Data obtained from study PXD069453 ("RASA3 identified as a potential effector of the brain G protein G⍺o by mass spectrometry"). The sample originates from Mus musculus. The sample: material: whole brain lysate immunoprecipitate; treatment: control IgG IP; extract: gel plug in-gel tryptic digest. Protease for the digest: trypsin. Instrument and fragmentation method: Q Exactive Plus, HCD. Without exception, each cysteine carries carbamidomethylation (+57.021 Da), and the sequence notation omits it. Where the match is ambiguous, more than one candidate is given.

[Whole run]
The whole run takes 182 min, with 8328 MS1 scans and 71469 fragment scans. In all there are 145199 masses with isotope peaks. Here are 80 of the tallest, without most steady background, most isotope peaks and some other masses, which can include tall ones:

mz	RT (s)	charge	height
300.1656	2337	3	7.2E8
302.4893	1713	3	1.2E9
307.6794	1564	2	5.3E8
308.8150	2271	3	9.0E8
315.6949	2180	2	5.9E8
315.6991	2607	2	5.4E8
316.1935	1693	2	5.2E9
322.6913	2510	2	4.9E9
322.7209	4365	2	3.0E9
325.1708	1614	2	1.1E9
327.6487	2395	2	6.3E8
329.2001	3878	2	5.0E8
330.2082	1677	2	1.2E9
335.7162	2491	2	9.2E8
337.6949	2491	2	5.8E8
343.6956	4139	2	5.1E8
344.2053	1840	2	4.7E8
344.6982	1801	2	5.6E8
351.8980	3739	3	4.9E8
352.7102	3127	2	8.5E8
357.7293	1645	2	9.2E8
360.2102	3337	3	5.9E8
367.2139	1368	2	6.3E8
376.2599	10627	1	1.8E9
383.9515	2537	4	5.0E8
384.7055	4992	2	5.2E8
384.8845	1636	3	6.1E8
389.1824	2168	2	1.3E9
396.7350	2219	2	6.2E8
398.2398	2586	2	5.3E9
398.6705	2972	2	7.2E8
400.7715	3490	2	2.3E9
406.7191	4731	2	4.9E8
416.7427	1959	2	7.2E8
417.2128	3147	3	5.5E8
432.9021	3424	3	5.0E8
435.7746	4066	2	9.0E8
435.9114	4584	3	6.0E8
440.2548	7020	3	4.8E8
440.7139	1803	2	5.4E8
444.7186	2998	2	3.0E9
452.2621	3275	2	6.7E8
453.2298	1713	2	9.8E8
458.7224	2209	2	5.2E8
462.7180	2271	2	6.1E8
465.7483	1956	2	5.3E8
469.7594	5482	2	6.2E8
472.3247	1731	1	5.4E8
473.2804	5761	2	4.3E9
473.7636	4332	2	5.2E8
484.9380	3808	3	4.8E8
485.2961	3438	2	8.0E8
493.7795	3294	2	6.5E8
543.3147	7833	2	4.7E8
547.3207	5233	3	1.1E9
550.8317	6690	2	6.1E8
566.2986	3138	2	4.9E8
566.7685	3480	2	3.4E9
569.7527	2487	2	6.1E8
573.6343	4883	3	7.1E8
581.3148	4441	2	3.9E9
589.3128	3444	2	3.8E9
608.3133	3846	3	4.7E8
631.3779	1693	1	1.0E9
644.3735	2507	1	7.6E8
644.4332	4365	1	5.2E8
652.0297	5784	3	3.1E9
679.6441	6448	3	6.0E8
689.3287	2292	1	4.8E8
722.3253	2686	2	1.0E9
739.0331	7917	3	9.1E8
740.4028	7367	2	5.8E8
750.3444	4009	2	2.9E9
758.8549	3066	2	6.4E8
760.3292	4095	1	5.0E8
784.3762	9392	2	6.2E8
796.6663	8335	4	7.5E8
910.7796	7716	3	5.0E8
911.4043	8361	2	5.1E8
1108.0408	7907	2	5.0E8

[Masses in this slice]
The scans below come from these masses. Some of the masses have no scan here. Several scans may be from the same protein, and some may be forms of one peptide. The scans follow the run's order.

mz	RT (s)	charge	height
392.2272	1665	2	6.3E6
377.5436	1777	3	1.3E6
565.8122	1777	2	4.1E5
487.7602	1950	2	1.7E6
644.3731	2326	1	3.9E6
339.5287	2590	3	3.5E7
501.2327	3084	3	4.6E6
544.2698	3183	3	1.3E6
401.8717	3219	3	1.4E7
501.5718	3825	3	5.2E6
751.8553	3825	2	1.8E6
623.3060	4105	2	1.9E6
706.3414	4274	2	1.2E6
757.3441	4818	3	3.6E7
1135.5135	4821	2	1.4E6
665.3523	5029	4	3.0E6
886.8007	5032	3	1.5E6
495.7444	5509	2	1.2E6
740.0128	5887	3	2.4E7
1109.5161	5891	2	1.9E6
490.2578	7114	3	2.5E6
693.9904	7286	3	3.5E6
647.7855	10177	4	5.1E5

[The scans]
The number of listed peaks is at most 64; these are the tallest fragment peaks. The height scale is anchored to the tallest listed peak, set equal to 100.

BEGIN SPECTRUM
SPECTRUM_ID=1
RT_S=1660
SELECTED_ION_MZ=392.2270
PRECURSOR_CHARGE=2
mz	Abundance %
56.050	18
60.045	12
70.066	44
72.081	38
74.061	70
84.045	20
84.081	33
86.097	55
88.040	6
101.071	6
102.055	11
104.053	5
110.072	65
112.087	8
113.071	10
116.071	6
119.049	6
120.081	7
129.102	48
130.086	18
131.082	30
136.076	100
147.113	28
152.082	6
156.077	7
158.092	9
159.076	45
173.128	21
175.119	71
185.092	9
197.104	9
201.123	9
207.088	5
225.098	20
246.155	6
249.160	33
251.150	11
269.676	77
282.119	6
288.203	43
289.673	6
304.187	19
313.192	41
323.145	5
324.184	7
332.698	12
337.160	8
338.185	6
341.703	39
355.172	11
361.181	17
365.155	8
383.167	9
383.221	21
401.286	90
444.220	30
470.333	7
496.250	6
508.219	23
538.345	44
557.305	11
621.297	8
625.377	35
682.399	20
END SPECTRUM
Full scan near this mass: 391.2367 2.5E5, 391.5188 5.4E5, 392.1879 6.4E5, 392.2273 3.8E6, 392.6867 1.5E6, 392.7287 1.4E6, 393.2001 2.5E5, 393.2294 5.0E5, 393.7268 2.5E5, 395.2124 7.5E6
Best match: TGSHLLR
ID confidence: high, 99%
Other contenders: n/a
Source protein: Protein phosphatase 1 regulatory subunit 12B (Ppp1r12b, Q8BG95)
Labelled peaks:
60.045	imm. S
74.061	a1
86.097	imm. L/I
110.072	imm. H
112.087	imm. R-NH3
131.082	a2
158.092	y1-NH3
159.076	b2
175.119	y1
197.104	int. SH-CO
207.088	int. SH-H2O
225.098	int. SH
251.150	int. HL
269.676	y4^2
282.119	int. GSH
288.203	y2
304.187	y5-H2O^2
313.192	y5^2
332.698	y6-H2O^2
338.185	int. SHL
341.703	y6^2
355.172	a4
365.155	b4-H2O
383.167	b4
383.221	parent-H2O^2
401.286	y3
496.250	b5
538.345	y4
625.377	y5
682.399	y6

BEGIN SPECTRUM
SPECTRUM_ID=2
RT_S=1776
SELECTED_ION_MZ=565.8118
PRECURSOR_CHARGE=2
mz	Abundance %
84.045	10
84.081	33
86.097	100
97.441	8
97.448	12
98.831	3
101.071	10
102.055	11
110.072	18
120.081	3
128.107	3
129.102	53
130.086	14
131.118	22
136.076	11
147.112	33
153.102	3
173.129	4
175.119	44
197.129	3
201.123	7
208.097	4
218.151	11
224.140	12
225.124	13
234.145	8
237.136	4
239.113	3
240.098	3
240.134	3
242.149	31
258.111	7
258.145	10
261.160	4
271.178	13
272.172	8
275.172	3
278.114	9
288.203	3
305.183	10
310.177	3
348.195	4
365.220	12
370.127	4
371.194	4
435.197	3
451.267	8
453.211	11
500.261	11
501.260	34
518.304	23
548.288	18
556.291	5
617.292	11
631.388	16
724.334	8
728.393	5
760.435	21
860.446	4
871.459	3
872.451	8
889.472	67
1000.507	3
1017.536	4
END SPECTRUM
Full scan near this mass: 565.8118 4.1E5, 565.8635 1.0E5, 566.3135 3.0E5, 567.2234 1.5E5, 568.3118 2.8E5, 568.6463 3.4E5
Best match: IQEEISQKR
ID confidence: high, 99%
Other contenders: n/a
Source protein: Palmdelphin (Palmd, Q9JHU2)
Labelled peaks:
84.045	imm. E-H2O
84.081	imm. K-NH3
86.097	imm. L/I
101.071	imm. Q
102.055	imm. E
173.129	int. IS-CO
175.119	y1
201.123	int. IS
224.140	b2-H2O
225.124	b2-NH3
242.149	b2
371.194	b3
500.261	y8-H2O^2
518.304	y4
631.388	y5
760.435	y6
871.459	y7-H2O
872.451	y7-NH3
889.472	y7
1000.507	y8-NH3
1017.536	y8

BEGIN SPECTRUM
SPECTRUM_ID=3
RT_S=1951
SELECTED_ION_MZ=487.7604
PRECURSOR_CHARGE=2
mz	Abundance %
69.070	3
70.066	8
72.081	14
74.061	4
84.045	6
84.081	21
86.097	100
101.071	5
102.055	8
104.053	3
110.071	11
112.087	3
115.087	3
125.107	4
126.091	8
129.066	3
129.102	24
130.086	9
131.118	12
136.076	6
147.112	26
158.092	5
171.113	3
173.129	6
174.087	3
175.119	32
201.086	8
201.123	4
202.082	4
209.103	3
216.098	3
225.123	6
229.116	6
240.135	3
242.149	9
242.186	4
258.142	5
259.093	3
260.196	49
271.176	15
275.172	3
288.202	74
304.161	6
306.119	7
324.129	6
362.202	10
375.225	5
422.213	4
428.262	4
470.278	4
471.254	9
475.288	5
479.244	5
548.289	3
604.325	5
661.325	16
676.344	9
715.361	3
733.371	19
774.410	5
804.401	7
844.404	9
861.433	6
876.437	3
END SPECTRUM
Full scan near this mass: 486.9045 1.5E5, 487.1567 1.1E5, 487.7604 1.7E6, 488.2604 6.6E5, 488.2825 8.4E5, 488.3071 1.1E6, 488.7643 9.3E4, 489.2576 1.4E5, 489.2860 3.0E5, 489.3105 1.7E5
Against scan 2, the neutral mass is about 156.10 Da lighter. The peaks in common include that scan's b2. Moved by the same mass: scan 2's y4 to 362.202 (y3 here), y5 to 475.288 (y4 here), y6 to 604.325 (y5 here), y7 to 733.371 (y6 here), y8 to 861.433 (y7 here).
Best match: IQEEISQK
ID confidence: high, 99%
Other contenders: n/a
Source protein: Palmdelphin (Palmd, Q9JHU2)
Labelled peaks:
84.045	imm. E-H2O
84.081	imm. K-NH3
86.097	imm. L/I
101.071	imm. Q
102.055	imm. E
129.102	y1-H2O
130.086	y1-NH3
147.112	y1
225.123	b2-NH3
242.149	b2
258.142	y2-NH3
275.172	y2
362.202	y3
422.213	y7-H2O^2
475.288	y4
479.244	parent-NH3^2
604.325	y5
715.361	y6-H2O
733.371	y6
844.404	y7-NH3
861.433	y7

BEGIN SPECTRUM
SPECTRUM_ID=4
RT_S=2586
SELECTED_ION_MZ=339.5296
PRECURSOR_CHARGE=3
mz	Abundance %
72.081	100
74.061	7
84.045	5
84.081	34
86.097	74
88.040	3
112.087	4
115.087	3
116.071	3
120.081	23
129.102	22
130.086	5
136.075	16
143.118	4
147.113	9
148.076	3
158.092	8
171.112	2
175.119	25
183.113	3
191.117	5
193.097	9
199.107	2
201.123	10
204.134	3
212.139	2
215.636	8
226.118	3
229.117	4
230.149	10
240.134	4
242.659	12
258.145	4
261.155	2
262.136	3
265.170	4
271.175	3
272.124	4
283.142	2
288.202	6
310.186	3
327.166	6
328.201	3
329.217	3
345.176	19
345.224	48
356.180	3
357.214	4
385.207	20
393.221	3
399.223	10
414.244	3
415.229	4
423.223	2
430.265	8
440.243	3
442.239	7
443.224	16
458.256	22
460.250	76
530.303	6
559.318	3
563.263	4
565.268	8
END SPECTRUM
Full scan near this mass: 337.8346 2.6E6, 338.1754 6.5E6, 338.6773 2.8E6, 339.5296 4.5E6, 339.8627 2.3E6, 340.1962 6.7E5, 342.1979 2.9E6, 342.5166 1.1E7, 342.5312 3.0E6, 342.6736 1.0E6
Best match: TKDIVN(deam)GLR
ID confidence: high, 98%
Other contenders: n/a
Source protein: F-actin-capping protein subunit beta (Capzb, P47757)
Labelled peaks:
72.081	imm. V
74.061	a1
84.081	imm. K-NH3
86.097	imm. L/I
88.040	imm. D
112.087	imm. R-NH3
143.118	int. GL-CO
158.092	y1-NH3
171.112	int. GL
175.119	y1
201.123	int. DI-CO
212.139	b2-H2O
229.117	int. DI
230.149	b2
271.175	y2-NH3
272.124	int. VN(deam)G
288.202	y2
327.166	b3-H2O
328.201	y3-NH3
345.176	b3
345.224	y3
357.214	int. KDI
385.207	int. IVN(deam)G
430.265	a4
442.239	y4-H2O
443.224	y4-NH3
458.256	b4
460.250	y4
559.318	y5

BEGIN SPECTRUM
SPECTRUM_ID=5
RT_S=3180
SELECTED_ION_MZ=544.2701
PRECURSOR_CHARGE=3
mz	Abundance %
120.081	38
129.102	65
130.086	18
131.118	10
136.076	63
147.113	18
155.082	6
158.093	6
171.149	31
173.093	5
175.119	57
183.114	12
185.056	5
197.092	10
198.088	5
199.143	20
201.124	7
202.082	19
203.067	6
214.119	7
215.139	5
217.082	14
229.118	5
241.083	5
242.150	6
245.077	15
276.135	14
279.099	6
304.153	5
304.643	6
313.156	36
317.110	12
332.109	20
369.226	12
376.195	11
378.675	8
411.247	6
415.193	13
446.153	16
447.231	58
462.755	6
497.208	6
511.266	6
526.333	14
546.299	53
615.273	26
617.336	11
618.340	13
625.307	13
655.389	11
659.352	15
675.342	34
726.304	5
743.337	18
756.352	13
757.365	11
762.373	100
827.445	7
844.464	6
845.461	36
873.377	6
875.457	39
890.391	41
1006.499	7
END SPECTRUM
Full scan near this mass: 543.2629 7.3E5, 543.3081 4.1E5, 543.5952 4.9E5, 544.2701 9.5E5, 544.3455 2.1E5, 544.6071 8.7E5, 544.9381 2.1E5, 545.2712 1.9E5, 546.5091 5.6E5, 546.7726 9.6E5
Best match: KTGSHNMLSEVANSR
ID confidence: high, 99%
Other contenders: n/a
Source protein: Protein phosphatase 1 regulatory subunit 12B (Ppp1r12b, Q8BG95)
Labelled peaks:
158.093	y1-NH3
175.119	y1
304.153	b6-H2O^2
304.643	b6-NH3^2
313.156	b6^2
376.195	y3
378.675	b7^2
447.231	y4
511.266	b5
546.299	y5
625.307	b6
675.342	y6
743.337	y14-NH3^2
756.352	b7
762.373	y7
875.457	y8
1006.499	y9

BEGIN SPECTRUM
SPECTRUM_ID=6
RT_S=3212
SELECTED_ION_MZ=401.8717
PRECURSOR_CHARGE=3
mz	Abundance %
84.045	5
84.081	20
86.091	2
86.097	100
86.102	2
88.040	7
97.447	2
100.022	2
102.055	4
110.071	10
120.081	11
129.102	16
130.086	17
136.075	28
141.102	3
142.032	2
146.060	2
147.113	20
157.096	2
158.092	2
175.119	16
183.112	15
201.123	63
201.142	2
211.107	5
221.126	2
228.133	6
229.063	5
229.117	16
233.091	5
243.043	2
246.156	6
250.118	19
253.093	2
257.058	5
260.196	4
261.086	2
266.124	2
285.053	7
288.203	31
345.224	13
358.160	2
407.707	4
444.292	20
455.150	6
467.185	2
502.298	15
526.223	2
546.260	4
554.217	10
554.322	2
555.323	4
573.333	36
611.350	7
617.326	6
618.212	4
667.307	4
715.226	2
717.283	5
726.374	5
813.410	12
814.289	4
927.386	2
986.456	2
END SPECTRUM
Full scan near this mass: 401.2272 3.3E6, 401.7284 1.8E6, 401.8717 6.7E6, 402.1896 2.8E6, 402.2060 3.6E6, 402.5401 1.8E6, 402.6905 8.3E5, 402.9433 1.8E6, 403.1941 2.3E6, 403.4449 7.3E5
Best match: LNYSDHDVIK
ID confidence: high, 99%
Other contenders: n/a
Source protein: AP-2 complex subunit mu (Ap2m1, P84091)
Labelled peaks:
84.081	imm. K-NH3
86.097	imm. L/I
88.040	imm. D
110.071	imm. H
129.102	y1-H2O
130.086	y1-NH3
136.075	imm. Y
147.113	y1
211.107	b2-NH3
228.133	b2
260.196	y2
455.150	int. SDHD
467.185	int. DHDV
611.350	y5
726.374	y6
813.410	y7
927.386	b8-NH3

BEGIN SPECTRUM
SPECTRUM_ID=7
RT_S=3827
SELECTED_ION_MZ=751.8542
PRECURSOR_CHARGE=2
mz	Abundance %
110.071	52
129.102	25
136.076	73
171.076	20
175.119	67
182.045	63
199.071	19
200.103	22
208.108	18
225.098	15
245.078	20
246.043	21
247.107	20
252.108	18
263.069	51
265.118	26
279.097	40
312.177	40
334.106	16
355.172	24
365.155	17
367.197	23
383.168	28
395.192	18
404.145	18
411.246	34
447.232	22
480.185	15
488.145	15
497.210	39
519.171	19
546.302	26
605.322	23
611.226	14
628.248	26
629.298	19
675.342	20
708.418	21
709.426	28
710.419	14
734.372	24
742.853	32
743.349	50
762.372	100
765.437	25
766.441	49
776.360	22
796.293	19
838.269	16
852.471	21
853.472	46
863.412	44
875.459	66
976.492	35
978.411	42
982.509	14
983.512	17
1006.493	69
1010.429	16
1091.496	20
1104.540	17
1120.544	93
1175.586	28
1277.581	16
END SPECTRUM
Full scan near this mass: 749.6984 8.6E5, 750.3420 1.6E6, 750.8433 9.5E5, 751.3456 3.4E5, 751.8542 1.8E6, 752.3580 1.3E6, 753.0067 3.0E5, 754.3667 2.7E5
Relative to scan 5, the neutral mass is about 128.09 Da lighter. Shared peaks include that scan's y1, y4, y5, y6, y7, y8 and y9. Moved by the same mass: that scan's b5 to 383.168 (b4 here), b6 to 497.210 (b5 here), b7 to 628.248 (b6 here).
Best match: TGSHNMLSEVANSR
ID confidence: high, 99%
Other contenders: n/a
Source protein: Protein phosphatase 1 regulatory subunit 12B (Ppp1r12b, Q8BG95)
Labelled peaks:
110.071	imm. H
175.119	y1
355.172	a4
365.155	b4-H2O
383.168	b4
447.232	y4
480.185	b5-NH3
497.210	b5
546.302	y5
611.226	b6-NH3
628.248	b6
629.298	y11^2
675.342	y6
742.853	parent-H2O^2
743.349	parent-NH3^2
762.372	y7
875.459	y8
1006.493	y9
1120.544	y10

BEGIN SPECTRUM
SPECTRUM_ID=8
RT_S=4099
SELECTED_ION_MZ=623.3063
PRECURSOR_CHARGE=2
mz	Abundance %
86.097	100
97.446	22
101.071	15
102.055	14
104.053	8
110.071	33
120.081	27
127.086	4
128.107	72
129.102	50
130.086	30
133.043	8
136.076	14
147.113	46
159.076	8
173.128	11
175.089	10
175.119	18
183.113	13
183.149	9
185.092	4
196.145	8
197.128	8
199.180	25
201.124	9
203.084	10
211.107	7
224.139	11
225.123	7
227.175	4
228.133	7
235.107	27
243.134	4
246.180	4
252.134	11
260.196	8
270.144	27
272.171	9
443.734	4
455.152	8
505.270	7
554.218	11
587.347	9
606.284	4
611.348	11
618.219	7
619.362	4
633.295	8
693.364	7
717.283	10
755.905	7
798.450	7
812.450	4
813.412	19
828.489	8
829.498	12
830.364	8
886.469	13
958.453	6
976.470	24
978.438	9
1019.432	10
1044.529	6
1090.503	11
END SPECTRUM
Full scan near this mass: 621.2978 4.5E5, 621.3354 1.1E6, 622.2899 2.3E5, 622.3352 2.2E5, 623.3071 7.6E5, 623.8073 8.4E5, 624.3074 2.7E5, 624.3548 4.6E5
Compared with scan 6, the neutral mass is about 42.00 Da heavier. Recurring here: scan 6's y1, y2, y5 and y7. Shifted by that mass: that scan's b2 to 270.144.
Best match: (ac)-LNYSDHDVIK
ID confidence: fairly high, 85%
Other contenders: none of these (very low, 15%)
Source protein: AP-2 complex subunit mu (Ap2m1, P84091)
Labelled peaks:
86.097	imm. L/I
110.071	imm. H
128.107	a1
129.102	y1-H2O
130.086	y1-NH3
136.076	imm. Y
147.113	y1
252.134	b2-H2O
260.196	y2
270.144	b2
455.152	int. SDHD
611.348	y5
813.412	y7
958.453	y8-H2O
976.470	y8

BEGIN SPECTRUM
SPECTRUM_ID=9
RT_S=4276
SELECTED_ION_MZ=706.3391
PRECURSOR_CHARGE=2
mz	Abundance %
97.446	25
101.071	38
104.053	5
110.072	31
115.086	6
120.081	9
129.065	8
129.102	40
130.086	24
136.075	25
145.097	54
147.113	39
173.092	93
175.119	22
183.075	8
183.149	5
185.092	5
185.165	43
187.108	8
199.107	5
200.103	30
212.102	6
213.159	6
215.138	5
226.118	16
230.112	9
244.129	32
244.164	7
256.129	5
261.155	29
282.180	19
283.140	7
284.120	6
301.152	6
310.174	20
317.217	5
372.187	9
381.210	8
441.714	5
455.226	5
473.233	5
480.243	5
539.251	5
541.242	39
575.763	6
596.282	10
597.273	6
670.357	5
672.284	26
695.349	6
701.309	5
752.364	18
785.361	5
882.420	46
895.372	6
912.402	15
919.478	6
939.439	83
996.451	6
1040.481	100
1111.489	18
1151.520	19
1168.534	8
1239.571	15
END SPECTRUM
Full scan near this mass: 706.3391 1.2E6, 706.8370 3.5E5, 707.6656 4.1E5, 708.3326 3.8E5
Best match: TAAQTGPLMCAYK
ID confidence: high, 99%
Other contenders: n/a
Source protein: Membrane-associated phosphatidylinositol transfer protein 1 (Pitpnm1, O35954)
Labelled peaks:
101.071	imm. Q
104.053	imm. M
129.102	y1-H2O
130.086	y1-NH3
136.075	imm. Y
145.097	a2
147.113	y1
173.092	b2
200.103	int. AQ
212.102	int. QT-H2O
226.118	b3-H2O
230.112	int. QT
244.129	b3
256.129	int. TGP
283.140	int. AQT-H2O
301.152	int. AQT
310.174	y2
372.187	b4
381.210	y3
441.714	y7^2
455.226	b5-H2O
473.233	b5
541.242	y4
575.763	y10-H2O^2
672.284	y5
785.361	y6
882.420	y7
939.439	y8
1040.481	y9
1151.520	y10-NH3
1168.534	y10
1239.571	y11

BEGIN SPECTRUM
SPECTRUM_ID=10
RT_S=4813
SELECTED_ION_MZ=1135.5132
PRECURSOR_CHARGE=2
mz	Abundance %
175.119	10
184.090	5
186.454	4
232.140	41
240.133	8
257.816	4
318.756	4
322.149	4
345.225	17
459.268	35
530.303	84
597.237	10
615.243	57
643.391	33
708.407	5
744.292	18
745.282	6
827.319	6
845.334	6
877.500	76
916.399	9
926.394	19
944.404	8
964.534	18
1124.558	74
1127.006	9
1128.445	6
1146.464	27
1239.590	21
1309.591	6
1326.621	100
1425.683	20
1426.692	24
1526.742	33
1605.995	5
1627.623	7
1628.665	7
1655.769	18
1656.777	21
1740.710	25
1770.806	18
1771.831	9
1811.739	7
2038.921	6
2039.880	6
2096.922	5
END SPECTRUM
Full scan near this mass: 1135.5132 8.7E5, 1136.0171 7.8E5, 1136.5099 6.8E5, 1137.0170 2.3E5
Best match: (pyro)-QMEKDETVSDCSPHIANIGR
ID confidence: high, 99%
Other contenders: n/a
Source protein: F-actin-capping protein subunit beta (Capzb, P47757)
Labelled peaks:
175.119	y1
232.140	y2
322.149	int. SPH
345.225	y3
459.268	y4
530.303	y5
597.237	b5-H2O
615.243	b5
643.391	y6
744.292	b6
827.319	b7-H2O
845.334	b7
877.500	y8
926.394	b8-H2O
944.404	b8
964.534	y9
1124.558	y10
1127.006	parent-NH3^2
1128.445	b10-H2O
1146.464	b10
1239.590	y11
1309.591	y12-NH3
1326.621	y12
1425.683	y13
1426.692	y13+i
1526.742	y14
1627.623	b14
1655.769	y15
1656.777	y15+i
1740.710	b15
1770.806	y16
1811.739	b16

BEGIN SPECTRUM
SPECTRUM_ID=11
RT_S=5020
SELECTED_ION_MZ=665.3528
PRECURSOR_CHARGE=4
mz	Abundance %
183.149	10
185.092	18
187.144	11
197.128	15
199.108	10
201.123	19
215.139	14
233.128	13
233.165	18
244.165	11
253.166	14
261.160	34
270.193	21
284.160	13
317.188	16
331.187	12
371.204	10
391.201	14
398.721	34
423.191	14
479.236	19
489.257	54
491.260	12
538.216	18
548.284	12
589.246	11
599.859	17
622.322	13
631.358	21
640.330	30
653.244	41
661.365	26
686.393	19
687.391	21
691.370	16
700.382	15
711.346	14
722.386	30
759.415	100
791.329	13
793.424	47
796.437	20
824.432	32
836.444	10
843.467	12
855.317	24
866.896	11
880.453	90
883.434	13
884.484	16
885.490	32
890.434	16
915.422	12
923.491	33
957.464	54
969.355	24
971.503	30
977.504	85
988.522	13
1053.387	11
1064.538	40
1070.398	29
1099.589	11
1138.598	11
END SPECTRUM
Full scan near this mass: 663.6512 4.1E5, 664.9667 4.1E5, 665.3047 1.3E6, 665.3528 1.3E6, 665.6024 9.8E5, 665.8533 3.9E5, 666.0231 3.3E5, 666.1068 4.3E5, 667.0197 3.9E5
Best match: LRYPTQPDKPTTPVSPSASRPSLY
ID confidence: fairly high, 90%
Other contenders: n/a
Source protein: Protein phosphatase 1 regulatory subunit 12B (Ppp1r12b, Q8BG95)
Labelled peaks:
253.166	b2-NH3
270.193	b2
284.160	int. PVS
371.204	b6-H2O^2
489.257	y9^2
622.322	y12-NH3^2
631.358	b5
640.330	int. PDKPTT
722.386	y6
759.415	b6
793.424	y7
880.453	y8
971.503	b8
977.504	y9
1064.538	y10
1099.589	b9

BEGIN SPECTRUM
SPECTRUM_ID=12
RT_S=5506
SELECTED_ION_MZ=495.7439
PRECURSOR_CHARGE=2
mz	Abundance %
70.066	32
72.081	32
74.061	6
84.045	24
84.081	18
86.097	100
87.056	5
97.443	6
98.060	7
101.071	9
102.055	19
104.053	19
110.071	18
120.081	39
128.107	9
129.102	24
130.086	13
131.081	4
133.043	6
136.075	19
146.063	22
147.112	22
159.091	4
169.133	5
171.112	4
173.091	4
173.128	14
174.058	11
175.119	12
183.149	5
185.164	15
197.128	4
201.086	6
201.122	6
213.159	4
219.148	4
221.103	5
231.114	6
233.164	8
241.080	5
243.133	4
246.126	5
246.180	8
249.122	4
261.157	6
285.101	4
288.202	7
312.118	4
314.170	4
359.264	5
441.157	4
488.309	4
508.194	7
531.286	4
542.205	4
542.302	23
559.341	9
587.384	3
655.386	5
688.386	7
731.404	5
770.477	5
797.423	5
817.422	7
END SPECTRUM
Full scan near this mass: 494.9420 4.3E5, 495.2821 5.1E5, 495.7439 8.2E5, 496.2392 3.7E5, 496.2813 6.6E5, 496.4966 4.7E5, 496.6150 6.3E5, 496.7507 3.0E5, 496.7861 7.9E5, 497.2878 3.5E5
Best match: (ac)-MEEAELVK
ID confidence: high, 99%
Other contenders: n/a
Source protein: Palmdelphin (Palmd, Q9JHU2)
Labelled peaks:
72.081	imm. V
84.045	imm. E-H2O
84.081	imm. K-NH3
86.097	imm. L/I
102.055	imm. E
104.053	imm. M
129.102	y1-H2O
130.086	y1-NH3
146.063	a1
147.112	y1
174.058	b1
246.180	y2
314.170	int. AEL
359.264	y3
488.309	y4
559.341	y5
688.386	y6
817.422	y7

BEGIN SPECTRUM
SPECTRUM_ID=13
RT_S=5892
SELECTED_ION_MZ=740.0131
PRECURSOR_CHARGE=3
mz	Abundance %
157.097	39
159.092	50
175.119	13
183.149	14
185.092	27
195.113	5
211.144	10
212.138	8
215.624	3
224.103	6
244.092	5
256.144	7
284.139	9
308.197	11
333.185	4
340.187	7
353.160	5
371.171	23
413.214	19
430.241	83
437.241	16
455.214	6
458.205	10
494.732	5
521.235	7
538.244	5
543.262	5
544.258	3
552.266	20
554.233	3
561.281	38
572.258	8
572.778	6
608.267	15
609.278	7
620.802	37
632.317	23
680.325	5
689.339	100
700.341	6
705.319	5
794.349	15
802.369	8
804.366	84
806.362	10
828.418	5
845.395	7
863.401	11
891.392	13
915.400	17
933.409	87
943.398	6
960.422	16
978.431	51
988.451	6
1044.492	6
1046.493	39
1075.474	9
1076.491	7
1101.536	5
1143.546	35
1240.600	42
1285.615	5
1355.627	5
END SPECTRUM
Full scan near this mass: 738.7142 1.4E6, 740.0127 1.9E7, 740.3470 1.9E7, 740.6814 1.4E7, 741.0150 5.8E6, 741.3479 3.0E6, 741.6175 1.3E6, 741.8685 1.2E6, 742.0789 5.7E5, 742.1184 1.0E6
Best match: SPWSNKYDPPLEDGAMPSAR
ID confidence: high, 99%
Other contenders: n/a
Source protein: F-actin-capping protein subunit beta (Capzb, P47757)
Labelled peaks:
157.097	a2
159.092	imm. W
175.119	y1
183.149	int. PL-CO
185.092	b2
195.113	int. PP
211.144	int. PL
215.624	y4^2
244.092	int. DGA
256.144	int. PW-CO
284.139	int. PW
308.197	int. PPL
333.185	y3
340.187	int. PLE
353.160	b3-H2O
371.171	b3
413.214	y4-NH3
430.241	y4
437.241	int. PPLE
455.214	int. PLED
458.205	b4
521.235	int. NKYD
538.244	b9^2
544.258	y5-NH3
552.266	int. PPLED
554.233	b5-H2O
561.281	y5
620.802	y12^2
632.317	y6
689.339	y7
700.341	b6
804.366	y8
845.395	b7-H2O
863.401	b7
915.400	y9-H2O
933.409	y9
960.422	b8-H2O
978.431	b8
1046.493	y10
1075.474	b9
1143.546	y11
1240.600	y12
1285.615	b11
1355.627	y13

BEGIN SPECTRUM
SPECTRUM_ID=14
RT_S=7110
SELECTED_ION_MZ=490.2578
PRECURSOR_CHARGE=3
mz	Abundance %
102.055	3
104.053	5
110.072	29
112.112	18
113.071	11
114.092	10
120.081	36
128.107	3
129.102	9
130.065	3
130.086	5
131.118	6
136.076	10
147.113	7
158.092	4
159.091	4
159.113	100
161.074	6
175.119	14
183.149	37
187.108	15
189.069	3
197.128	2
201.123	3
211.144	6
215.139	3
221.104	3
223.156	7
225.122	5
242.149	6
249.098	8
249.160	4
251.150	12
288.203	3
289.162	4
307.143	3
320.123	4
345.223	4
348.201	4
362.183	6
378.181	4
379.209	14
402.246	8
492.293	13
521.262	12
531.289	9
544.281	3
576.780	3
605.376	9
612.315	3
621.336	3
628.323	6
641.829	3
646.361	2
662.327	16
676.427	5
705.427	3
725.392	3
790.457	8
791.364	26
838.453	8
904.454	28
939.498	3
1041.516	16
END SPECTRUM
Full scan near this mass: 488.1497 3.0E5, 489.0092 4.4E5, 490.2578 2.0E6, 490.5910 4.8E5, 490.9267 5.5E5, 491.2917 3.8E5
Best match: SVLQHLEMELNR
ID confidence: high, 99%
Other contenders: n/a
Source protein: Kinesin heavy chain isoform 5C (Kif5c, P28738)
Labelled peaks:
102.055	imm. E
104.053	imm. M
110.072	imm. H
158.092	y1-NH3
159.113	a2
175.119	y1
187.108	b2
223.156	int. HL-CO
242.149	int. LQ
251.150	int. HL
289.162	y2
379.209	int. LQH
402.246	y3
492.293	int. LQHL
521.262	y8^2
531.289	y4
576.780	y9-NH3^2
641.829	y10^2
662.327	y5
791.364	y6
904.454	y7
1041.516	y8

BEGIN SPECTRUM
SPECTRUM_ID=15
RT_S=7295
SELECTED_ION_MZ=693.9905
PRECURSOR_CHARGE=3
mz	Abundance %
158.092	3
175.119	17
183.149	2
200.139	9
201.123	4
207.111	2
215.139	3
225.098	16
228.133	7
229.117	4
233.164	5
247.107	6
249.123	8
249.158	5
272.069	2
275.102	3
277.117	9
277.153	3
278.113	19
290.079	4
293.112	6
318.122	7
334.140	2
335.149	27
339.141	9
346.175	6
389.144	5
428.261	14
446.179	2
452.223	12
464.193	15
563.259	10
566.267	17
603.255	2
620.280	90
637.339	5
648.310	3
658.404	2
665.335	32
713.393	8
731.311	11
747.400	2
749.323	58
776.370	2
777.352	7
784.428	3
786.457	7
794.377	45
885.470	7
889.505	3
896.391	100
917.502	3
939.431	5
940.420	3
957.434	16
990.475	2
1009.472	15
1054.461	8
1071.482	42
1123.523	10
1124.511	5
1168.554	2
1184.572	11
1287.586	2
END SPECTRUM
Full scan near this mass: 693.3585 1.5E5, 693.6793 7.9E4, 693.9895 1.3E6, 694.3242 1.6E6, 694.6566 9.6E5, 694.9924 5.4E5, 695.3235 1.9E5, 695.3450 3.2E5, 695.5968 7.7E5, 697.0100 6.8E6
Best match: SHNLNVEYNIFEGVECR
ID confidence: high, 99%
Other contenders: n/a
Source protein: Dihydropyrimidinase-related protein 4 (Dpysl4, O35098)
Labelled peaks:
158.092	y1-NH3
175.119	y1
200.139	int. NL-CO
201.123	int. VE-CO
225.098	b2
228.133	int. NL
229.117	int. VE
249.123	int. FE-CO
272.069	int. EC-H2O
275.102	int. EY-H2O
277.117	int. FE
278.113	int. YN
290.079	int. EC
293.112	int. EY
318.122	y2-NH3
334.140	int. FEG
335.149	y2
339.141	b3
446.179	y3-H2O
452.223	b4
464.193	y3
563.259	y4
566.267	b5
603.255	y5-NH3
620.280	y5
637.339	a6
648.310	b6-NH3
665.335	b6
731.311	y6-H2O
749.323	y6
776.370	b7-H2O
777.352	b7-NH3
794.377	b7
896.391	y7
939.431	b8-H2O
940.420	b8-NH3
957.434	b8
1009.472	y8
1054.461	b9-NH3
1071.482	b9
1123.523	y9
1184.572	b10

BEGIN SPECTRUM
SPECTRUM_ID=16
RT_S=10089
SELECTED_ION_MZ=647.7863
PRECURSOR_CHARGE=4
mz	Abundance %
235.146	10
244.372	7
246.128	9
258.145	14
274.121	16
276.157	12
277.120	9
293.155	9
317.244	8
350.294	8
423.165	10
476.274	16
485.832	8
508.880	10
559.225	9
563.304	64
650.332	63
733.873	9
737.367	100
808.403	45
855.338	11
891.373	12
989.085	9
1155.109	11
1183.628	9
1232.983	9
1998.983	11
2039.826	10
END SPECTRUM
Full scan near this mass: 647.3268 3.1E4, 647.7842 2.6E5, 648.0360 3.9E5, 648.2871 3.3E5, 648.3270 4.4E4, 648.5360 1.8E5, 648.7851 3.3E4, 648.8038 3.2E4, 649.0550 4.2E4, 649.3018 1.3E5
Best match: unidentified

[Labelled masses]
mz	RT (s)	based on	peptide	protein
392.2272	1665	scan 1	TGSHLLR	Ppp1r12b
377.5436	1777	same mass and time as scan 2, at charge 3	IQEEISQKR	Palmd
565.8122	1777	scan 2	IQEEISQKR	Palmd
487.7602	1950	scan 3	IQEEISQK	Palmd
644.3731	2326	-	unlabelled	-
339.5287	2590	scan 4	TKDIVN(deam)GLR	Capzb
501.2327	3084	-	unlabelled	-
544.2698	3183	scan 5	KTGSHNMLSEVANSR	Ppp1r12b
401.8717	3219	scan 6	LNYSDHDVIK	Ap2m1
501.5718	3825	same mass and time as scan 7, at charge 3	TGSHNMLSEVANSR	Ppp1r12b
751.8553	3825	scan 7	TGSHNMLSEVANSR	Ppp1r12b
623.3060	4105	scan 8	(ac)-LNYSDHDVIK	Ap2m1
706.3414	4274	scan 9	TAAQTGPLMCAYK	Pitpnm1
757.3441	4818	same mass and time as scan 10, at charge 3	(pyro)-QMEKDETVSDCSPHIANIGR	Capzb
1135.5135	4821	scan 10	(pyro)-QMEKDETVSDCSPHIANIGR	Capzb
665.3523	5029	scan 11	LRYPTQPDKPTTPVSPSASRPSLY	Ppp1r12b
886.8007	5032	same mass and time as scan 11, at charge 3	LRYPTQPDKPTTPVSPSASRPSLY	Ppp1r12b
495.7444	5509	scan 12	(ac)-MEEAELVK	Palmd
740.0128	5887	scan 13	SPWSNKYDPPLEDGAMPSAR	Capzb
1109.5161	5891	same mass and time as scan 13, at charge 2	SPWSNKYDPPLEDGAMPSAR	Capzb
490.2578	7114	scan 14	SVLQHLEMELNR	Kif5c
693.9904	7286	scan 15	SHNLNVEYNIFEGVECR	Dpysl4
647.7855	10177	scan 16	unlabelled	-

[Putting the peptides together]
- Scans 1, 5, 7 and 11: 4 peptides of Protein phosphatase 1 regulatory subunit 12B (Ppp1r12b, Q8BG95). These scans cover residues 443-457 and 715-745 of its 976 residues.
- Scans 2, 3 and 12: 3 peptides of Palmdelphin (Palmd, Q9JHU2). These scans cover residues 1-8 and 20-28 of its 551 residues.
- Scans 4, 10 and 13: 3 peptides of F-actin-capping protein subunit beta (Capzb, P47757). These scans cover residues 73-92, 196-215 and 236-244 of its 277 residues.